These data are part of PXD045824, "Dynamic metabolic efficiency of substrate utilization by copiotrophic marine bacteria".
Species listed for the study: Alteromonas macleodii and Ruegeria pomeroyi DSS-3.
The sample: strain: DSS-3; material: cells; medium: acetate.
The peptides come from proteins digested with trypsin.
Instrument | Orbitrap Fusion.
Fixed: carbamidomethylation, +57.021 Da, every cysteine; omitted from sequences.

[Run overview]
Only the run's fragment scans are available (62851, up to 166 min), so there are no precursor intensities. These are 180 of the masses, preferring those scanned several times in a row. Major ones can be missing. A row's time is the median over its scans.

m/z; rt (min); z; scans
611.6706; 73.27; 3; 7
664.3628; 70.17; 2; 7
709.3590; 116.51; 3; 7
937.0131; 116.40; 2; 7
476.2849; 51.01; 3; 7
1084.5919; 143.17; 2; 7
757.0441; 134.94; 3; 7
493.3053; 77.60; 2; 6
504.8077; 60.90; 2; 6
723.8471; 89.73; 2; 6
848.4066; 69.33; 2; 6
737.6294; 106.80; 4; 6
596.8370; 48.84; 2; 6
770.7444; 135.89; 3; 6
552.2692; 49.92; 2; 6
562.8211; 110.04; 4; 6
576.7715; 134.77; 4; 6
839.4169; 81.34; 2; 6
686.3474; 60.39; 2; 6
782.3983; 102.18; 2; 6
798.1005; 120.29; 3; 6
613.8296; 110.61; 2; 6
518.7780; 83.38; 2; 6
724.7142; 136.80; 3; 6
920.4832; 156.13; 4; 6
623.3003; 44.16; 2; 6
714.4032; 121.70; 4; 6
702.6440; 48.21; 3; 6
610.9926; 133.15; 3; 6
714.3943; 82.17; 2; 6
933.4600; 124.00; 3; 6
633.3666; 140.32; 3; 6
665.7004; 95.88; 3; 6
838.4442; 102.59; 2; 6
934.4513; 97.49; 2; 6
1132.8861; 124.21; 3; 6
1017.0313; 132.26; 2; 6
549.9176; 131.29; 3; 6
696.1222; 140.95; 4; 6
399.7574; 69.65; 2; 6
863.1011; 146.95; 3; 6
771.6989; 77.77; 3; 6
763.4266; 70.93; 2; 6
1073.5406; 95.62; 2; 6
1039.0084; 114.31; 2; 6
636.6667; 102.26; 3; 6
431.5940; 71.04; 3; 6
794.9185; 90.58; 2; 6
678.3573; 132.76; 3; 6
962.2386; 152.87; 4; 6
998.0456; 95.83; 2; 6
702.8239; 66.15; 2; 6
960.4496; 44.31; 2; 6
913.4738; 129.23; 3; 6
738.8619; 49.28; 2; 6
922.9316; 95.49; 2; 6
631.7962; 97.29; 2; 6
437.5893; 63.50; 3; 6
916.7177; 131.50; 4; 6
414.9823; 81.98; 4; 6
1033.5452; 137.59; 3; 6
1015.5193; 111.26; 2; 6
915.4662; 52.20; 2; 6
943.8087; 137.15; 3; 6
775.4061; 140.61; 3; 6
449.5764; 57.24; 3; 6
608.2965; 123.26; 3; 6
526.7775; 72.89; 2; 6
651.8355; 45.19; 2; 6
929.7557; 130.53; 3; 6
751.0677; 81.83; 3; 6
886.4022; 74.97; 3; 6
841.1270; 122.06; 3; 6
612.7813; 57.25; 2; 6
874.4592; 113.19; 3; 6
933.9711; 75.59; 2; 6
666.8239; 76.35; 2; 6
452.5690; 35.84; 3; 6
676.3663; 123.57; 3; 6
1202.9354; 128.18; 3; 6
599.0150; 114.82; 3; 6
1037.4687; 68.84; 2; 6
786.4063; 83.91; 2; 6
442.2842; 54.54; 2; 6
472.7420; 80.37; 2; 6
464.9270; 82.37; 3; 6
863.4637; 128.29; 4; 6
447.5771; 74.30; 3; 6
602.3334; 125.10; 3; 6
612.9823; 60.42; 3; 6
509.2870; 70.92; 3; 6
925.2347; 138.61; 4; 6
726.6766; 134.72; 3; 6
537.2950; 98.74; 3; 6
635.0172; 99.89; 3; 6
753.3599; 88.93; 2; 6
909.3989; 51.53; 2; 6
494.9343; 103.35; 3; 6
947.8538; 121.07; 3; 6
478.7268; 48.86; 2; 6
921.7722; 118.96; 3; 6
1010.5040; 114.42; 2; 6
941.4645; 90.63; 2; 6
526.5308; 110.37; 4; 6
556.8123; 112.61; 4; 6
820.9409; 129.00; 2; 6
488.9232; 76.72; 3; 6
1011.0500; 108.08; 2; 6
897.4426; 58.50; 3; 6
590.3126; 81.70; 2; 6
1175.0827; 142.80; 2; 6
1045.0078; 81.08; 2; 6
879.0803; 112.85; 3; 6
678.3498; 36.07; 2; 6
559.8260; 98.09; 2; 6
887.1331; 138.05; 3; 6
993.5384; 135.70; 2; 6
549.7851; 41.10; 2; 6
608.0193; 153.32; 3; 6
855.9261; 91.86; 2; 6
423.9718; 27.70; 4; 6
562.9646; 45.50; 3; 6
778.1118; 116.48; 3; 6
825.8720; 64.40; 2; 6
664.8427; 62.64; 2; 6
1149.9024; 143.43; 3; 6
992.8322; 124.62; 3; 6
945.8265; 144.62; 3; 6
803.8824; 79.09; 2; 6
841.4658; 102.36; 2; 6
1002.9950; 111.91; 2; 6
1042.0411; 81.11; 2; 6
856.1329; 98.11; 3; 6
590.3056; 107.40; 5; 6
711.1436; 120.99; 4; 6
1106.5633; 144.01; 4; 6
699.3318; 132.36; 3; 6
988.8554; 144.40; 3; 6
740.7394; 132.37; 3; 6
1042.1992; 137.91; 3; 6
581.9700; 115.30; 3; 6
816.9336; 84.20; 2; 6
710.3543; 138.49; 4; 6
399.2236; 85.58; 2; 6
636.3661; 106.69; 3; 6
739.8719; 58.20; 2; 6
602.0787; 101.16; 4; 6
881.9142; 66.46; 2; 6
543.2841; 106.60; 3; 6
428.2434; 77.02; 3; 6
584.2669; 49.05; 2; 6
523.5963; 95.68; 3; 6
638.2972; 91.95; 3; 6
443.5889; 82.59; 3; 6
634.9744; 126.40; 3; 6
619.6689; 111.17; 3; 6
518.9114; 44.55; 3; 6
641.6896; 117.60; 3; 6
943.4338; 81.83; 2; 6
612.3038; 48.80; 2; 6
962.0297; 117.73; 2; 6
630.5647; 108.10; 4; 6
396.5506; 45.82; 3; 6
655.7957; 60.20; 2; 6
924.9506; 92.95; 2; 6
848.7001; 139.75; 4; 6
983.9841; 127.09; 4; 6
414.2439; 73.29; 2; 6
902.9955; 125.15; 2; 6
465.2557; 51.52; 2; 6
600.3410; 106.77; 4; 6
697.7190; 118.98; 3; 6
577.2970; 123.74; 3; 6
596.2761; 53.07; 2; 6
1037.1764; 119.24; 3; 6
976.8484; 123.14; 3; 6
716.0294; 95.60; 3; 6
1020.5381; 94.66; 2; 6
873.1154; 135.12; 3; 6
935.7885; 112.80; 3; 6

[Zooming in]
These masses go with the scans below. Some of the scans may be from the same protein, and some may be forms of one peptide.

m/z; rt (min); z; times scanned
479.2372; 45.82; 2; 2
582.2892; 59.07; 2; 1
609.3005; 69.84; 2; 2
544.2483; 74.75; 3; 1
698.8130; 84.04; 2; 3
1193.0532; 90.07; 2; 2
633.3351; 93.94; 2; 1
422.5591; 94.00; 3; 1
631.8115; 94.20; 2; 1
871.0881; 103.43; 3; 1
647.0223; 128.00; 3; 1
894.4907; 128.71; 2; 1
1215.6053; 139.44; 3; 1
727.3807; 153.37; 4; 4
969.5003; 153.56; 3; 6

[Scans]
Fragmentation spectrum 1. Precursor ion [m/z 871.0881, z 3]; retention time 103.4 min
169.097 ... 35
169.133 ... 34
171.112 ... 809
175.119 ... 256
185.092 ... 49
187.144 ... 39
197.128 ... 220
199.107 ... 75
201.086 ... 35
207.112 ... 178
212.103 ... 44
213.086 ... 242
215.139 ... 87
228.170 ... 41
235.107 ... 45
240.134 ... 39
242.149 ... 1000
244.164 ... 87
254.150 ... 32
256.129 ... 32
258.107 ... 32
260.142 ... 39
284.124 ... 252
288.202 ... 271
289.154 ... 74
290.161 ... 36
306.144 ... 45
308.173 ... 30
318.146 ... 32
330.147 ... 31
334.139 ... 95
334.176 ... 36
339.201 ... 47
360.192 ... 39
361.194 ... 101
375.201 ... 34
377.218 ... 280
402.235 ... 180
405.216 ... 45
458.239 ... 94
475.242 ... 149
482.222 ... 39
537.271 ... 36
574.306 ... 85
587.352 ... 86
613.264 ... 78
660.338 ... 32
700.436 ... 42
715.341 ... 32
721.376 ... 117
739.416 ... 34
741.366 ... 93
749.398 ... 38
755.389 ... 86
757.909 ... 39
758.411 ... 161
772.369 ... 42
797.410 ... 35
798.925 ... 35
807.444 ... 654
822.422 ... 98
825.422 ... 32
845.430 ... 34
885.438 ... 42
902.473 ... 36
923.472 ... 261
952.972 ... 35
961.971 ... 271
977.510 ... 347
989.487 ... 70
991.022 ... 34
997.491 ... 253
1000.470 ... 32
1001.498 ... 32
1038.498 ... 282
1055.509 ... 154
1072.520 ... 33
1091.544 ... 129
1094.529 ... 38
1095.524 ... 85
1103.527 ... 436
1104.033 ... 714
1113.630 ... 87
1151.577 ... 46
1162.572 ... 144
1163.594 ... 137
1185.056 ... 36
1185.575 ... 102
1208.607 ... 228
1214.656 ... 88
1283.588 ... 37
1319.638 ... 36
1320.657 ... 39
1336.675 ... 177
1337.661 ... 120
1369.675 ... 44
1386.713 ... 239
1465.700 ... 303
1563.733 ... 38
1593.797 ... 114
Suggested sequence: VAAYPDAPTMKEQGIDTTFVNWR isolated at M+1 (confidence 99%)
Annotation: 169.097 internal AP | 171.112 b2 | 175.119 y1 | 185.092 internal PD-CO | 199.107 internal PT | 207.112 internal AY-CO | 213.086 internal PD | 235.107 internal AY | 242.149 b3 | 258.107 internal EQ | 260.142 internal MK | 284.124 internal PDA | 306.144 internal AAY | 330.147 internal PTM | 361.194 y2 | 377.218 a4 | 405.216 b4 | 458.239 internal PTMK | 475.242 y3 | 482.222 internal PDAPT | 574.306 y4 | 613.264 internal PDAPTM | 715.341 internal PTMKEQ | 721.376 y5 | 797.410 y13^2 | 822.422 y6 | 923.472 y7 | 952.972 y16-H2O^2 | 961.971 y16^2 | 997.491 y17^2 | 1038.498 y8 | 1094.529 y19-H2O^2 | 1103.527 y19^2 | 1104.033 y19^2 M+1 | 1151.577 y9 | 1185.056 y20^2 | 1208.607 y10 | 1319.638 y11-NH3 | 1336.675 y11 | 1465.700 y12 | 1593.797 y13

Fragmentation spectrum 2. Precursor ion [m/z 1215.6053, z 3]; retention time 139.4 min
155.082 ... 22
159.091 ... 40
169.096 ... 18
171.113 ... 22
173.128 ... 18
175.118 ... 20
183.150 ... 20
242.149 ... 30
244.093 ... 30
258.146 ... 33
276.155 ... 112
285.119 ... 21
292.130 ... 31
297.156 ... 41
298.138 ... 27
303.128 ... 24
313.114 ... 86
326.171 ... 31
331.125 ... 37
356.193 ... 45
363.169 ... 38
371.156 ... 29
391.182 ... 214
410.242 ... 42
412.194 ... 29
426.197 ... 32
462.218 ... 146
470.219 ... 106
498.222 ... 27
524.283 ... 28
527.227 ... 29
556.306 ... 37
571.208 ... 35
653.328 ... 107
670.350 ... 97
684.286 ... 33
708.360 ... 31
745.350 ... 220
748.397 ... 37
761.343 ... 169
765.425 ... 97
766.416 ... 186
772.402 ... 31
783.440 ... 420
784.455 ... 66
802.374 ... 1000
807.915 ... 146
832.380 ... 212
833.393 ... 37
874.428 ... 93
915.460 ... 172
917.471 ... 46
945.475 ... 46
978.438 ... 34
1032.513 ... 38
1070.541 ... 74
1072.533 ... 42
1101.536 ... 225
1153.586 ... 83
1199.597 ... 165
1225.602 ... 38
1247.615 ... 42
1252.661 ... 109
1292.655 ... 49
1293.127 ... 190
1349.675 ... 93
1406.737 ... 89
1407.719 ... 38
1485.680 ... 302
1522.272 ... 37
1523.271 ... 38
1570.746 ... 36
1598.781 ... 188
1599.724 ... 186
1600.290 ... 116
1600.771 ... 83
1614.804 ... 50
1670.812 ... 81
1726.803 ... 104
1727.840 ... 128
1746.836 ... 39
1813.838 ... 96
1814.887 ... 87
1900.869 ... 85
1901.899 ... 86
Suggested sequence: no peptide assigned
Part of the spectrum fits: LGASVQNIPGSEVYQALSSGAIDGTEWIGPWADEK/3 at m/z 1215.93, with 171.113 b2 | 242.149 b3 | 276.155 y2 | 391.182 y3 | 462.218 y4 | 556.306 b6 | 670.350 b7 | 745.350 y6 | 783.440 b8 | 802.374 y7 | 915.460 y8 | 1101.536 y9 | 1153.586 b12 | 1252.661 b13 | 1614.804 b16

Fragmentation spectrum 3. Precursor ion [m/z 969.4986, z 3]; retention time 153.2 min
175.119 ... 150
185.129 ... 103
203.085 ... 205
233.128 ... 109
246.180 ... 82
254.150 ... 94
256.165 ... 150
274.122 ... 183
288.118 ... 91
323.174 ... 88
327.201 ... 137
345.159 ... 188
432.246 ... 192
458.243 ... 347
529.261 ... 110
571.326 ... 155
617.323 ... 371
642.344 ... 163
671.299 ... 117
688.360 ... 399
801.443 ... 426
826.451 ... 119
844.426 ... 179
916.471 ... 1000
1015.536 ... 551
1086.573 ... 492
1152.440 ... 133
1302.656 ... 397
Suggested sequence: AMAALLSGEIAALSTGFSEAVDLANAGEVK (confidence 99%)
Annotation: 185.129 internal AL | 203.085 b2 | 246.180 y2 | 256.165 internal AAL | 274.122 b3 | 288.118 internal SEA | 345.159 b4 | 432.246 y4 | 458.243 b5 | 571.326 b6 | 617.323 y6 | 688.360 y7 | 801.443 y8 | 844.426 b9 | 916.471 y9 | 1015.536 y10 | 1086.573 y11 | 1302.656 y13

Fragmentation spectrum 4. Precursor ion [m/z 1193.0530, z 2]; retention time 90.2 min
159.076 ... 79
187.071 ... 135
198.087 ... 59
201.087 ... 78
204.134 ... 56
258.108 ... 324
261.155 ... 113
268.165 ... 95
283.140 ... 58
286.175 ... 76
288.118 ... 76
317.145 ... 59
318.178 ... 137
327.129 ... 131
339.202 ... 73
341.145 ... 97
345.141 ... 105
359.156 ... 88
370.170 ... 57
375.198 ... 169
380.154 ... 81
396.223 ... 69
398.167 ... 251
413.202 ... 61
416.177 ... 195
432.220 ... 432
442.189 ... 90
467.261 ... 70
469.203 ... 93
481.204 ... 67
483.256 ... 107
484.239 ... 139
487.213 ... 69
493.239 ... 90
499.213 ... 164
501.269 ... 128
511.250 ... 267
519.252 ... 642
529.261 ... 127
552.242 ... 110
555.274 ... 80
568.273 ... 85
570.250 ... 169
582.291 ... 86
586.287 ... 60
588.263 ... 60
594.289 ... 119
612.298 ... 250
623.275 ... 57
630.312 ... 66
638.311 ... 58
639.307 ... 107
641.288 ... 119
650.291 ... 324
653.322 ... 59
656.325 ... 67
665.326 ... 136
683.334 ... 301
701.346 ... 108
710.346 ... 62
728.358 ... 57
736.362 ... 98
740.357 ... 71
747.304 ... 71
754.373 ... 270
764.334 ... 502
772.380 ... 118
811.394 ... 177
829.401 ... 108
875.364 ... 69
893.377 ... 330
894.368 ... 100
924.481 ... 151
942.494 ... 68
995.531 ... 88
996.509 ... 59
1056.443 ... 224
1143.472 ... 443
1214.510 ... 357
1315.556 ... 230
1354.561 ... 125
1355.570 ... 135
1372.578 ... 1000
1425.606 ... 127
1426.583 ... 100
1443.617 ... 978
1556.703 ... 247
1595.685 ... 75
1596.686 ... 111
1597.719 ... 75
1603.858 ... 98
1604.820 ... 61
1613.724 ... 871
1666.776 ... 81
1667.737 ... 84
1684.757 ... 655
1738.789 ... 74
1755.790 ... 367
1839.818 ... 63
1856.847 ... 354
Suggested sequence: GTGEALTAAGLAGTASYENMSGGGGGK (confidence 99%)
Annotation: 159.076 b2 | 187.071 internal GE | 198.087 b3-H2O | 201.087 internal EA | 204.134 y2 | 258.108 internal GEA | 261.155 y3 | 268.165 internal ALT-H2O | 286.175 internal ALT | 288.118 internal TGE | 317.145 a4 | 318.178 y4 | 327.129 b4-H2O | 345.141 b4 | 359.156 internal TGEA | 375.198 y5 | 398.167 b5-H2O | 416.177 b5 | 432.220 y6 | 501.269 a6 | 511.250 b6-H2O | 519.252 y7 | 529.261 b6 | 612.298 b7-H2O | 630.312 b7 | 650.291 y8 | 683.334 b8-H2O | 701.346 b8 | 747.304 y9-NH3 | 754.373 b9-H2O | 764.334 y9 | 772.380 b9 | 811.394 b10-H2O | 829.401 b10 | 875.364 y10-H2O | 893.377 y10 | 924.481 b11-H2O | 942.494 b11 | 1056.443 y11 | 1143.472 y12 | 1214.510 y13 | 1315.556 y14 | 1354.561 y15-H2O | 1355.570 y15-H2O M+1 | 1372.578 y15 | 1425.606 y16-H2O | 1426.583 y16-NH3 | 1443.617 y16 | 1556.703 y17 | 1596.686 y18-NH3 | 1613.724 y18 | 1667.737 y19-NH3 | 1684.757 y19 | 1755.790 y20 | 1839.818 y21-NH3 | 1856.847 y21

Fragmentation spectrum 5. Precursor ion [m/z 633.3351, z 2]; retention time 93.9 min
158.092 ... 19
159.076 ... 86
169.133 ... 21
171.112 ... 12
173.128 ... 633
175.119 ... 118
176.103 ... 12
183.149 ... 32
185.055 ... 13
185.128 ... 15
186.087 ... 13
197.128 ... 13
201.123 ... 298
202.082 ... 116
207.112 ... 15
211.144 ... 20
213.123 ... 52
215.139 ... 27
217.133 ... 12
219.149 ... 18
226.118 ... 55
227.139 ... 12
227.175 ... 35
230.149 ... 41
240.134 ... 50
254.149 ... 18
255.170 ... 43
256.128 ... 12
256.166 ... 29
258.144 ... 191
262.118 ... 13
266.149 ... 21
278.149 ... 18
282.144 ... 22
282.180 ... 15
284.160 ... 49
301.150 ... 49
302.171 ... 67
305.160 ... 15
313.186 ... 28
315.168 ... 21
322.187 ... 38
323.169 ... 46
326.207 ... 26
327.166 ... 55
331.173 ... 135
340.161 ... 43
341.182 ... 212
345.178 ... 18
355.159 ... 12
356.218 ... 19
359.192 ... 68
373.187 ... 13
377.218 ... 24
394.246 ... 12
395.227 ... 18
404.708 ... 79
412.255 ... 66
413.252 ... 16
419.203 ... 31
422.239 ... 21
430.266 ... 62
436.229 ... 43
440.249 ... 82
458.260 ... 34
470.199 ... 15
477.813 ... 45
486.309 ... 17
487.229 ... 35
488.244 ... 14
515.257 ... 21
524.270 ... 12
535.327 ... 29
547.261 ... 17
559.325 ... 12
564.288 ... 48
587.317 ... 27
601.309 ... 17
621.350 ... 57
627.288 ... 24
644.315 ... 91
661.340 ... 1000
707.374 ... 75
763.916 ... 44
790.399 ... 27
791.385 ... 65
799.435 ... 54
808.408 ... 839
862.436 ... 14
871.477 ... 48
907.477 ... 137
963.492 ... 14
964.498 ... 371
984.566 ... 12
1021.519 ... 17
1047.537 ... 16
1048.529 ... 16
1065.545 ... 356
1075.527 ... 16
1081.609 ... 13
Suggested sequence: SLTGVFPQNFR (confidence 99%)
Annotation: 158.092 y1-NH3 | 159.076 internal TG | 173.128 a2 | 175.119 y1 | 197.128 internal LT-H2O | 201.123 b2 | 215.139 internal LT | 226.118 internal PQ | 240.134 internal TGV-H2O | 258.144 internal TGV | 262.118 internal NF | 284.160 b3-H2O | 302.171 b3 | 305.160 y2-NH3 | 322.187 y2 | 331.173 y5^2 | 340.161 internal PQN | 341.182 b4-H2O | 359.192 b4 | 373.187 internal FPQ | 404.708 y6^2 | 419.203 y3-NH3 | 430.266 a5 | 436.229 y3 | 440.249 b5-H2O | 458.260 b5 | 487.229 internal FPQN | 524.270 y9-H2O^2 | 547.261 y4-NH3 | 564.288 y4 | 587.317 b6-H2O | 644.315 y5-NH3 | 661.340 y5 | 791.385 y6-NH3 | 808.408 y6 | 907.477 y7 | 964.498 y8 | 1047.537 y9-H2O | 1048.529 y9-NH3 | 1065.545 y9

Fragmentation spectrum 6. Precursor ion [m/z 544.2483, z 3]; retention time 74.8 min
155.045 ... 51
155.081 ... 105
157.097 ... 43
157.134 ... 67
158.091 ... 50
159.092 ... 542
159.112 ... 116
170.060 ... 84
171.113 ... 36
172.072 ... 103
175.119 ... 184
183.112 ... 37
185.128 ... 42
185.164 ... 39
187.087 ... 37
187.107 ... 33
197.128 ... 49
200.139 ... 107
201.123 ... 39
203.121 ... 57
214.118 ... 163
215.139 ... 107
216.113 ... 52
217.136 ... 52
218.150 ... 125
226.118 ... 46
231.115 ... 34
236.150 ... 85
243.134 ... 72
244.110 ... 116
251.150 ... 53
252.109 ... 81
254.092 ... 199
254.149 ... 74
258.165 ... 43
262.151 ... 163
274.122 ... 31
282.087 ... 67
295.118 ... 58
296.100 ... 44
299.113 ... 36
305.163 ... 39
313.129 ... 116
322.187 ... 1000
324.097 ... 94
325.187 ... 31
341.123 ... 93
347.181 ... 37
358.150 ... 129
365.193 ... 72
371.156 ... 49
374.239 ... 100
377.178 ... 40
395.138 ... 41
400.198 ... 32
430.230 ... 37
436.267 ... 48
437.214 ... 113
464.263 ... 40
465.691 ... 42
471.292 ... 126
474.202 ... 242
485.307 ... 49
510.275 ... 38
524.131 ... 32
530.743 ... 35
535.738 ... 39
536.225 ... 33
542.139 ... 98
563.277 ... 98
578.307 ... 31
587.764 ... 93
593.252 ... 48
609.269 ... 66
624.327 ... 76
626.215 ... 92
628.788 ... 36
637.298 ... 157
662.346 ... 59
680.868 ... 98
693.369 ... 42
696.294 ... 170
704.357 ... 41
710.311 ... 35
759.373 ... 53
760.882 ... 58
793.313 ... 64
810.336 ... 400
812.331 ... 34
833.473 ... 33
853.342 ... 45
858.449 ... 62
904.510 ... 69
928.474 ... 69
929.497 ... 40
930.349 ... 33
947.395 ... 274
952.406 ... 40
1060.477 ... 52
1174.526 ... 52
Suggested sequence: NGWVNIHNSGDDFR (confidence 99%)
Annotation: 155.045 b2-NH3 | 158.091 y1-NH3 | 159.092 Imm-W | 172.072 b2 | 175.119 y1 | 214.118 internal VN | 216.113 internal GW-CO | 244.110 internal GW | 251.150 internal IH | 252.109 internal HN | 305.163 y2-NH3 | 322.187 y2 | 341.123 b3-NH3 | 358.150 b3 | 365.193 internal NIH | 400.198 internal WVN | 437.214 y3 | 464.263 internal VNIH | 465.691 y8-NH3^2 | 474.202 y8^2 | 530.743 y9^2 | 587.764 y10^2 | 628.788 y11-NH3^2 | 637.298 y11^2 | 696.294 y6 | 793.313 y7-NH3 | 810.336 y7 | 947.395 y8 | 1060.477 y9 | 1174.526 y10

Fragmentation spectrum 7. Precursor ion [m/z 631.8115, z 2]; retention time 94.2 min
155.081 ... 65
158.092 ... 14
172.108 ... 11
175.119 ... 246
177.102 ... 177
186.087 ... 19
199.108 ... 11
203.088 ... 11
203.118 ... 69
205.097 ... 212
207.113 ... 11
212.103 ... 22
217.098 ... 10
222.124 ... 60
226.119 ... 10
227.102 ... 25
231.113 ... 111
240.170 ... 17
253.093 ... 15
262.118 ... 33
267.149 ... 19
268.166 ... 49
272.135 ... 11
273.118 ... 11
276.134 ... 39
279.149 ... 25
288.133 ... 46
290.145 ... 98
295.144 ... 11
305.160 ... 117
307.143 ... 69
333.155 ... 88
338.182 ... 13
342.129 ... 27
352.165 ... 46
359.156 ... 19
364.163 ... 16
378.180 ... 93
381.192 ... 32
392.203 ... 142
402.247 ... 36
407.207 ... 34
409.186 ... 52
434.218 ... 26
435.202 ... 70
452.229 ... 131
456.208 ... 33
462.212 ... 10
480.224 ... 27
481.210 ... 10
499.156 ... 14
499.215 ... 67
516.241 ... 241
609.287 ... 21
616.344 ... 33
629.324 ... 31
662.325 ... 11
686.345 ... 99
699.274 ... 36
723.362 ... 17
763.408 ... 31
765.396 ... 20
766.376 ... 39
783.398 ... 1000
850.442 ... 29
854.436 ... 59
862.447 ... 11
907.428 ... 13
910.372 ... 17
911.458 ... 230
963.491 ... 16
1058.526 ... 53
Suggested sequence: GFFGAPGLPEDR (confidence 99%)
Annotation: 155.081 internal PG | 158.092 y1-NH3 | 175.119 y1 | 177.102 a2 | 199.108 internal PE-CO | 205.097 b2 | 226.119 internal GAP | 227.102 internal PE | 267.149 internal FF-CO | 268.166 internal PGL | 272.135 y2-H2O | 273.118 y2-NH3 | 276.134 internal FGA | 290.145 y2 | 295.144 internal FF | 342.129 internal PED | 352.165 b3 | 381.192 a4 | 392.203 y7^2 | 409.186 b4 | 452.229 a5 | 462.212 b5-H2O | 480.224 b5 | 499.215 y4-NH3 | 516.241 y4 | 609.287 internal PGLPED | 629.324 y5 | 686.345 y6 | 766.376 y7-NH3 | 783.398 y7 | 854.436 y8 | 911.458 y9 | 1058.526 y10
Probably mixed in: SIHDMDPNMSFVDLNR/3 at m/z 630.95, with 338.182 b3 | 402.247 y3 | 616.344 y5 | 699.274 b6 | 763.408 y6 | 850.442 y7 | 910.372 b8

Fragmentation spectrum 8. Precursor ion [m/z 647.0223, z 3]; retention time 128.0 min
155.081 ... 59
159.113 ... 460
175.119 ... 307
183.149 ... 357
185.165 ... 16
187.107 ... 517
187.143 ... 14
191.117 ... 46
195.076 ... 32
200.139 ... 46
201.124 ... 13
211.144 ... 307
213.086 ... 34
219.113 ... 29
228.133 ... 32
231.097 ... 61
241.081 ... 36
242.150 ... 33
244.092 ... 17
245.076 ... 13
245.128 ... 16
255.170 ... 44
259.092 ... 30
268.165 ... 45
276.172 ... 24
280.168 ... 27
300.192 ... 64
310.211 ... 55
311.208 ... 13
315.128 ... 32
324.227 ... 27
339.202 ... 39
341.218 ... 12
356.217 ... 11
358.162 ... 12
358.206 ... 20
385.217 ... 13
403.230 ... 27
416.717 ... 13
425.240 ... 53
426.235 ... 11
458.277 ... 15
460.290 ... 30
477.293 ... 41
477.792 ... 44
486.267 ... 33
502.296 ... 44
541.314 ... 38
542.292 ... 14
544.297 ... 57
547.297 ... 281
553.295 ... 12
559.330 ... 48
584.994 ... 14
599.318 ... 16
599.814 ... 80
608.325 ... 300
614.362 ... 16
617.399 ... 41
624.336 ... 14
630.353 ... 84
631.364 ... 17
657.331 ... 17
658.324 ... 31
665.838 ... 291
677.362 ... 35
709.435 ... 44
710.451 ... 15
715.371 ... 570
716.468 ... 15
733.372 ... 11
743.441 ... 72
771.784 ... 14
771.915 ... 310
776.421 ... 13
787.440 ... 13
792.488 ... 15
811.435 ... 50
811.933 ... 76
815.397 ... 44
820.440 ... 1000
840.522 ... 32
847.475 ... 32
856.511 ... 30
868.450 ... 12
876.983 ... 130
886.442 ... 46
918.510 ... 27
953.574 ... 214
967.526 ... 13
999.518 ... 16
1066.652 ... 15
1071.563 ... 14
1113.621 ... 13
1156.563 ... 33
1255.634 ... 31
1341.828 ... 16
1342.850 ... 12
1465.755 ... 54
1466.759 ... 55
Suggested sequence: SVLPLVDQALASADRLDR (confidence 99%)
Annotation: 159.113 a2 | 175.119 y1 | 183.149 internal LP-CO | 187.107 b2 | 211.144 internal LP | 244.092 internal DQ | 280.168 y4^2 | 300.192 b3 | 310.211 internal VLP | 315.128 internal DQA | 324.227 internal LPL | 385.217 y3-H2O | 403.230 y3 | 416.717 y7^2 | 425.240 internal PLVD | 541.314 y4-H2O | 544.297 y10^2 | 547.297 y15^3 | 553.295 internal PLVDQ | 559.330 y4 | 584.994 y16^3 | 599.318 y11-H2O^2 | 599.814 y11-NH3^2 | 608.325 y11^2 | 624.336 internal PLVDQA | 657.331 y5-NH3 | 665.838 y12^2 | 715.371 y13^2 | 771.915 y14^2 | 811.435 y15-H2O^2 | 811.933 y15-NH3^2 | 815.397 y7-NH3 | 820.440 y15^2 | 876.983 y16^2 | 886.442 y8-NH3 | 999.518 y9-NH3
Probably mixed in: NLLDASPAQLAAVMATVQK/3 at m/z 647.69, with 228.133 b2 | 341.218 b3 | 677.362 y6 | 847.475 y8 | 918.510 y9 | 1466.759 b15

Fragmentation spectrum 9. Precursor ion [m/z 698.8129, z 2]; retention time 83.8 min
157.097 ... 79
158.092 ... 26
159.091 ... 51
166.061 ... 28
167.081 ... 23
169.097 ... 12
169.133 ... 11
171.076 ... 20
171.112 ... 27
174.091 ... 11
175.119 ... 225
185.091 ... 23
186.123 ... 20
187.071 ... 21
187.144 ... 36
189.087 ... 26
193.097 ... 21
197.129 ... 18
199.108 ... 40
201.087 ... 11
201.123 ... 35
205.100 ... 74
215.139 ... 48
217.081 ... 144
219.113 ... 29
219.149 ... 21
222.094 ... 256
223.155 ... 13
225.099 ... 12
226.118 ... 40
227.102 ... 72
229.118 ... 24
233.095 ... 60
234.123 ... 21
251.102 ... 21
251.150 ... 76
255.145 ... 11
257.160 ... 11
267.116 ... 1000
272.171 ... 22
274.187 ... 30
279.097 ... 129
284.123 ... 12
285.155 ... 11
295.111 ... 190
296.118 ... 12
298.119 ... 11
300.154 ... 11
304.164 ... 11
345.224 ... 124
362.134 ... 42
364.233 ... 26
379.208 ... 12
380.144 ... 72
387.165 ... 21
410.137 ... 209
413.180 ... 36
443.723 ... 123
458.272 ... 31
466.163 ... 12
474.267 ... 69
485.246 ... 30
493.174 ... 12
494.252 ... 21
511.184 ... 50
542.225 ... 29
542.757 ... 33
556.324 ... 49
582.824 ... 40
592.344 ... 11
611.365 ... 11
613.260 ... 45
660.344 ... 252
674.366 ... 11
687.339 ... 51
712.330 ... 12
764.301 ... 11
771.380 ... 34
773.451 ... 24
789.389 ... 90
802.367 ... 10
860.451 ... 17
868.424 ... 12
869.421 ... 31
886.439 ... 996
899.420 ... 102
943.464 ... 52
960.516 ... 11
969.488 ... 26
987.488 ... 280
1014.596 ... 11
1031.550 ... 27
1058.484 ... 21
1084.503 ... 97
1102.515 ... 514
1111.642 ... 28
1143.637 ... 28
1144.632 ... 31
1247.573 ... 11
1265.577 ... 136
Suggested sequence: MYDTPEWEAVR (confidence 99%)
Annotation: 158.092 y1-NH3 | 159.091 Imm-W | 171.112 internal AV | 175.119 y1 | 189.087 internal DT-CO | 199.108 internal TP | 201.087 internal EA | 217.081 internal DT | 227.102 internal PE | 251.102 internal YD-CO | 257.160 y2-NH3 | 267.116 a2 | 274.187 y2 | 279.097 internal YD | 295.111 b2 | 300.154 internal EAV | 345.224 y3 | 362.134 internal YDT-H2O | 380.144 internal YDT | 387.165 internal WEA | 410.137 b3 | 413.180 internal PEW | 443.723 y7^2 | 474.267 y4 | 485.246 y8-H2O^2 | 493.174 b4-H2O | 494.252 y8^2 | 511.184 b4 | 542.225 internal PEWE | 542.757 y9-H2O^2 | 613.260 internal PEWEA | 660.344 y5 | 712.330 internal PEWEAV | 771.380 y6-H2O | 789.389 y6 | 868.424 y7-H2O | 869.421 y7-NH3 | 886.439 y7 | 987.488 y8 | 1084.503 y9-H2O | 1102.515 y9 | 1247.573 y10-H2O | 1265.577 y10

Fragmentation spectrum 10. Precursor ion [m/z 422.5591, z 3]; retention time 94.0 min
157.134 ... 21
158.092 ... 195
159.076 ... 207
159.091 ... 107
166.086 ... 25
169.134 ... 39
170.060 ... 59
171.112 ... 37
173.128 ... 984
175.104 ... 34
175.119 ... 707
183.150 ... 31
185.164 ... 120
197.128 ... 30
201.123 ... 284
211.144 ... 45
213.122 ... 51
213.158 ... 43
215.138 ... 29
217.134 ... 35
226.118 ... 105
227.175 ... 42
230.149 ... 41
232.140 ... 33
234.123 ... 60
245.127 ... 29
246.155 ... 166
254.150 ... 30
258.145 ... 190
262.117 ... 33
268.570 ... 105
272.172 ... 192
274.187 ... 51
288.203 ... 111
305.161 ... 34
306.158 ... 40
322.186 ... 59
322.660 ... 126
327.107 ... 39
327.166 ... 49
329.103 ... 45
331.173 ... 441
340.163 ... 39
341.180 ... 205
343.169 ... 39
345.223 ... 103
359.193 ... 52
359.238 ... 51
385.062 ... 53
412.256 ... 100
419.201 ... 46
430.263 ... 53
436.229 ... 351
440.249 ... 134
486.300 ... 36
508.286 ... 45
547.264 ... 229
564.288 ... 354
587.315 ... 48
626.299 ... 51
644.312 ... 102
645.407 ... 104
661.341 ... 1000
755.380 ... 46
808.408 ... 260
Same neutral mass as scan 5, in a different charge state and at about the same time. Recurring here: that scan's b4, y1, y2, y3, y4, y5, y5^2 and y6.
Suggested sequence: SLTGVFPQNFR (confidence 98%)
Annotation: 158.092 y1-NH3 | 159.076 internal TG | 173.128 a2 | 175.119 y1 | 197.128 internal LT-H2O | 201.123 b2 | 215.138 internal LT | 217.134 internal FP-CO | 226.118 internal PQ | 234.123 internal NF-CO | 245.127 internal FP | 258.145 internal TGV | 262.117 internal NF | 305.161 y2-NH3 | 322.186 y2 | 322.660 y5-NH3^2 | 331.173 y5^2 | 340.163 internal PQN | 341.180 b4-H2O | 359.193 b4 | 419.201 y3-NH3 | 436.229 y3 | 440.249 b5-H2O | 547.264 y4-NH3 | 564.288 y4 | 587.315 b6-H2O | 644.312 y5-NH3 | 661.341 y5 | 808.408 y6

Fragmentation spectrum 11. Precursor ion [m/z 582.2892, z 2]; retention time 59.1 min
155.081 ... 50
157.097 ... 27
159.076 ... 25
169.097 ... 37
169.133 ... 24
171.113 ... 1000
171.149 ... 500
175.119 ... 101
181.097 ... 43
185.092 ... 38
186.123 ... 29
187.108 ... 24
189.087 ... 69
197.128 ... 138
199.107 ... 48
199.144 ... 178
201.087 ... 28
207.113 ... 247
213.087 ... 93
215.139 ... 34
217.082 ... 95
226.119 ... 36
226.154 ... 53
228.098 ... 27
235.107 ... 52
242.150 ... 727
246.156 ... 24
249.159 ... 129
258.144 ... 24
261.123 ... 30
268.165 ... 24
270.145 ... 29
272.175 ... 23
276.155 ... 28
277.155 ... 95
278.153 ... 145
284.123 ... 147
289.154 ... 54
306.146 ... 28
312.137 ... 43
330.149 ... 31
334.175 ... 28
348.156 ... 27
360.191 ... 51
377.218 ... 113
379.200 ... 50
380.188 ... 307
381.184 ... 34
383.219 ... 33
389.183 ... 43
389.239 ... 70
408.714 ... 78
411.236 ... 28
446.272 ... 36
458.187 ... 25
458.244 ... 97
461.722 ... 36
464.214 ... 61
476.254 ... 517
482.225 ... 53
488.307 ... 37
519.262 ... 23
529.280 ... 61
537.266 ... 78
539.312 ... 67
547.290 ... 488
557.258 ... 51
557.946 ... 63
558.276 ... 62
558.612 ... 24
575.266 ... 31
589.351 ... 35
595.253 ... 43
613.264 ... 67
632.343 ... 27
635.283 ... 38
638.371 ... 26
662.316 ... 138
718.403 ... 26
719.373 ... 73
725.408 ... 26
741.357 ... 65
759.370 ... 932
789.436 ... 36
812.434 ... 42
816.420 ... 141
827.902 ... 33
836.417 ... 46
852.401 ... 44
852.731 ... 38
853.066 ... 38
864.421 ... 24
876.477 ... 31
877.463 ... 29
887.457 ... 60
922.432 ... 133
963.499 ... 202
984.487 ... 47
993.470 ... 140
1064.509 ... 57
Suggested sequence: VAAYPDAPTMK (confidence 99%)
Annotation: 169.097 internal AP | 171.113 b2 | 181.097 internal PT-H2O | 185.092 internal PD-CO | 199.107 internal PT | 207.113 internal AY-CO | 213.087 internal PD | 235.107 internal AY | 242.150 b3 | 261.123 y2-NH3 | 270.145 internal APT | 278.153 y2 | 284.123 internal PDA | 306.146 internal AAY | 312.137 internal PTM-H2O | 330.149 internal PTM | 379.200 y3 | 380.188 y7^2 | 458.244 y4-H2O | 461.722 y8^2 | 476.254 y4 | 482.225 internal PDAPT | 529.280 y5-H2O | 547.290 y5 | 613.264 internal PDAPTM | 662.316 y6 | 741.357 y7-H2O | 759.370 y7 | 922.432 y8 | 993.470 y9 | 1064.509 y10
Probably mixed in: VVSSAETVLEK/2 at m/z 581.32, with 199.144 b2 | 276.155 y2 | 389.239 y3 | 488.307 y4 | 589.351 y5 | 789.436 y7 | 963.499 y9

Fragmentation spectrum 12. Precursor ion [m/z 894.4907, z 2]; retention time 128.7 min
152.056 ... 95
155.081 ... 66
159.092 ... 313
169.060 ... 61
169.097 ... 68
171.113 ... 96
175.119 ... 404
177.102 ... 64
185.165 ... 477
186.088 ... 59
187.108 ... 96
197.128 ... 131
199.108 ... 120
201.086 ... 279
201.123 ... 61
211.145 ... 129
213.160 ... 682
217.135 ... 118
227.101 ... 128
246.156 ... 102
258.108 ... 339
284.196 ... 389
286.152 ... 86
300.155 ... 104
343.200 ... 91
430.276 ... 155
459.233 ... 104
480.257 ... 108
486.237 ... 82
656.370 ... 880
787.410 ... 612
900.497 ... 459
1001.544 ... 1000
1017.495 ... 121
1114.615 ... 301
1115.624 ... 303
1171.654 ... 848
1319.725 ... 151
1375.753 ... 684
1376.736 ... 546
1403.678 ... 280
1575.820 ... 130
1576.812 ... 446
Suggested sequence: LVAEGFGLTLMPELAAR (confidence 99%)
Annotation: 171.113 internal VA | 175.119 y1 | 185.165 a2 | 199.108 internal PE-CO | 201.086 internal AE | 213.160 b2 | 227.101 internal PE | 246.156 y2 | 258.108 internal AEG | 284.196 b3 | 300.155 internal VAE | 430.276 y4 | 656.370 y6 | 787.410 y7 | 900.497 y8 | 1001.544 y9 | 1171.654 y11 | 1575.820 y15

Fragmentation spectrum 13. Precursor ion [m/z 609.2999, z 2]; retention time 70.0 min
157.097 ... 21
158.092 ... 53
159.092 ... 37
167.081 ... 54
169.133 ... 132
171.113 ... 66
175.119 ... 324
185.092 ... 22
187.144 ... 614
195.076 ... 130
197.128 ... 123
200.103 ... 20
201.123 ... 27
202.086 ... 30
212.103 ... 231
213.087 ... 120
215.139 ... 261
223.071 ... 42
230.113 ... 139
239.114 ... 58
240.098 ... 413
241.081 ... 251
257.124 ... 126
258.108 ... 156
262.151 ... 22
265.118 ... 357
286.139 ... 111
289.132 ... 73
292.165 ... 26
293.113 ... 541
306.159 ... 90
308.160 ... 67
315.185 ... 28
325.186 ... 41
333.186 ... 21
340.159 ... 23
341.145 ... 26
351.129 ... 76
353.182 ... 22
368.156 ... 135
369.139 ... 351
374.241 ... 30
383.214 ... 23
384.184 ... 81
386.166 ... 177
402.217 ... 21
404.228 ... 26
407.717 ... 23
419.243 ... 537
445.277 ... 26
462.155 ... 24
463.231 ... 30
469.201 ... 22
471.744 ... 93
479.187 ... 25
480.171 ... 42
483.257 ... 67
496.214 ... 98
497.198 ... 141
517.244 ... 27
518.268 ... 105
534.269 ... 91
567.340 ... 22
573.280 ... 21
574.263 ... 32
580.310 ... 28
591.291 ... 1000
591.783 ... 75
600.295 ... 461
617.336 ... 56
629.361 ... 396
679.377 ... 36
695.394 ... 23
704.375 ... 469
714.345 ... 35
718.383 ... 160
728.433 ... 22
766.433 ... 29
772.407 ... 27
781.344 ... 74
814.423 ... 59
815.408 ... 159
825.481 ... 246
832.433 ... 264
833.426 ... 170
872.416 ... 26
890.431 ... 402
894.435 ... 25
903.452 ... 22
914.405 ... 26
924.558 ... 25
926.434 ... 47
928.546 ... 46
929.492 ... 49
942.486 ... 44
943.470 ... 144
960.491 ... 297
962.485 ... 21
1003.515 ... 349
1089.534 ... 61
Suggested sequence: QEQQIGDLMR (confidence 99%)
Annotation: 158.092 y1-NH3 | 171.113 internal IG | 175.119 y1 | 230.113 a2 | 240.098 b2-H2O | 241.081 b2-NH3 | 257.124 internal QQ | 258.108 b2 | 286.139 internal IGD | 289.132 y2-NH3 | 306.159 y2 | 368.156 b3-H2O | 369.139 b3-NH3 | 386.166 b3 | 402.217 y3-NH3 | 407.717 y7-H2O^2 | 419.243 y3 | 471.744 y8-H2O^2 | 496.214 b4-H2O | 497.198 b4-NH3 | 517.244 y4-NH3 | 534.269 y4 | 573.280 y5-H2O | 574.263 y5-NH3 | 591.291 y5 | 600.295 precursor-H2O^2 | 704.375 y6 | 781.344 b7-H2O | 814.423 y7-H2O | 815.408 y7-NH3 | 832.433 y7 | 894.435 b8-H2O | 942.486 y8-H2O | 943.470 y8-NH3 | 960.491 y8 | 1089.534 y9
Probably mixed in: TIIGDTVNAASR/2 at m/z 609.33, with 215.139 b2 | 262.151 y2 | 333.186 y3 | 518.268 y5 | 617.336 y6 | 718.383 y7 | 890.431 y9 | 1003.515 y10

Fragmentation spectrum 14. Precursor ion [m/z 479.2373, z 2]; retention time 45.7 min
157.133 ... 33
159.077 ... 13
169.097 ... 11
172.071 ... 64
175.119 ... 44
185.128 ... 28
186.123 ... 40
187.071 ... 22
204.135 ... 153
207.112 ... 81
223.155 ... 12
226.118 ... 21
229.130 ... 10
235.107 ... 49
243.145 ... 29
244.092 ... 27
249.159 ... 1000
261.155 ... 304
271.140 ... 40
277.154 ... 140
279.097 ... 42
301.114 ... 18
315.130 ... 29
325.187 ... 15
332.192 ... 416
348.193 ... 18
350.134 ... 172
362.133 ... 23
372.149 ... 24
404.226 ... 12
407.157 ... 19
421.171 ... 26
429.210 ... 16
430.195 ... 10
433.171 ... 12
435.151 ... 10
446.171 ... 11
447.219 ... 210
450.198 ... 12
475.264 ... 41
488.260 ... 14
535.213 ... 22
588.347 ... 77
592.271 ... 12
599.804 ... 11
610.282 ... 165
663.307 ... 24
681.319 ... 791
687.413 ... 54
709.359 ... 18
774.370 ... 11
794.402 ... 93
Suggested sequence: YIAYDAGGK (confidence 99%)
Annotation: 157.133 internal IA-CO | 159.077 internal DA-CO | 185.128 internal IA | 186.123 y2-H2O | 187.071 internal DA | 204.135 y2 | 207.112 internal AY-CO | 235.107 internal AY | 243.145 y3-H2O | 244.092 internal DAG | 249.159 a2 | 261.155 y3 | 277.154 b2 | 279.097 internal YD | 301.114 internal DAGG | 332.192 y4 | 348.193 b3 | 350.134 internal AYD | 407.157 internal YDAG | 421.171 internal AYDA | 429.210 y5-H2O | 430.195 y5-NH3 | 447.219 y5 | 592.271 y6-H2O | 610.282 y6 | 663.307 y7-H2O | 681.319 y7 | 794.402 y8

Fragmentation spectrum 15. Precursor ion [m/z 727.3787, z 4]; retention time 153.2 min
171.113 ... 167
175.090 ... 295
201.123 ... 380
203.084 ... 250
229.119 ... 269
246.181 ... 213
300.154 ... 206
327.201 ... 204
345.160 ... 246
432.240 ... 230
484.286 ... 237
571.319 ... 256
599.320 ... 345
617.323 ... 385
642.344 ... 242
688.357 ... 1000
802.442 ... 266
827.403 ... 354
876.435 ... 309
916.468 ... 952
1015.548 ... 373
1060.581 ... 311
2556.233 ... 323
Same neutral mass as scan 3, in a different charge state and at about the same time. The peaks in common include scan 3's b4, b6, y2, y4, y6, y7, y9 and y10.
Suggested sequence: AMAALLSGEIAALSTGFSEAVDLANAGEVK (confidence 90%)
Annotation: 171.113 internal AV | 175.090 a2 | 201.123 internal LS | 203.084 b2 | 229.119 internal DL | 246.181 y2 | 300.154 internal GEI | 345.160 b4 | 432.240 y4 | 571.319 b6 | 599.320 y6-H2O | 617.323 y6 | 688.357 y7 | 916.468 y9 | 1015.548 y10

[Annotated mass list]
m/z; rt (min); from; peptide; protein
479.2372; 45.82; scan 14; YIAYDAGGK; Bordetella uptake gene family protein (Q5LWY4)
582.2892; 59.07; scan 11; VAAYPDAPTMK; Bordetella uptake gene family protein (Q5LWY4)
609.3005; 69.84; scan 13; QEQQIGDLMR; Bordetella uptake gene family protein (Q5LWY4)
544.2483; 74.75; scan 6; NGWVNIHNSGDDFR; Bordetella uptake gene family protein (Q5LWY4)
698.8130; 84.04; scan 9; MYDTPEWEAVR; Bordetella uptake gene family protein (Q5LWY4)
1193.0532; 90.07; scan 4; GTGEALTAAGLAGTASYENMSGGGGGK; Bordetella uptake gene family protein (Q5LWY4)
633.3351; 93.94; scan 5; SLTGVFPQNFR; Bordetella uptake gene family protein (Q5LWY4)
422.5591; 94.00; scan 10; SLTGVFPQNFR; Bordetella uptake gene family protein (Q5LWY4)
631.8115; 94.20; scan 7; GFFGAPGLPEDR; Bordetella uptake gene family protein (Q5LWY4)
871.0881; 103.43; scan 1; VAAYPDAPTMKEQGIDTTFVNWR isolated at M+1; Bordetella uptake gene family protein (Q5LWY4)
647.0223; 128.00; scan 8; SVLPLVDQALASADRLDR; Transcriptional regulator, LysR family (Q5LRM0)
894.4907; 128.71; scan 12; LVAEGFGLTLMPELAAR; Transcriptional regulator, LysR family (Q5LRM0)
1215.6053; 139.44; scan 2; unlabelled; -
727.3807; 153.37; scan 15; AMAALLSGEIAALSTGFSEAVDLANAGEVK; Bordetella uptake gene family protein (Q5LWY4)
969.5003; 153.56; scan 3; AMAALLSGEIAALSTGFSEAVDLANAGEVK; Bordetella uptake gene family protein (Q5LWY4)

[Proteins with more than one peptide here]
- Scans 1, 3, 4, 5, 6, 7, 9, 10, 11, 13, 14 and 15: 10 peptides of Bordetella uptake gene family protein (SPO0186, Q5LWY4). These scans cover residues 51-77, 104-114, 186-224, 234-268, 279-289, 292-305 and 311-320 of its 325 residues.
- Scans 8 and 12: 2 peptides of Transcriptional regulator, LysR family (SPO2105, Q5LRM0). These scans cover residues 71-88 and 239-255 of its 321 residues.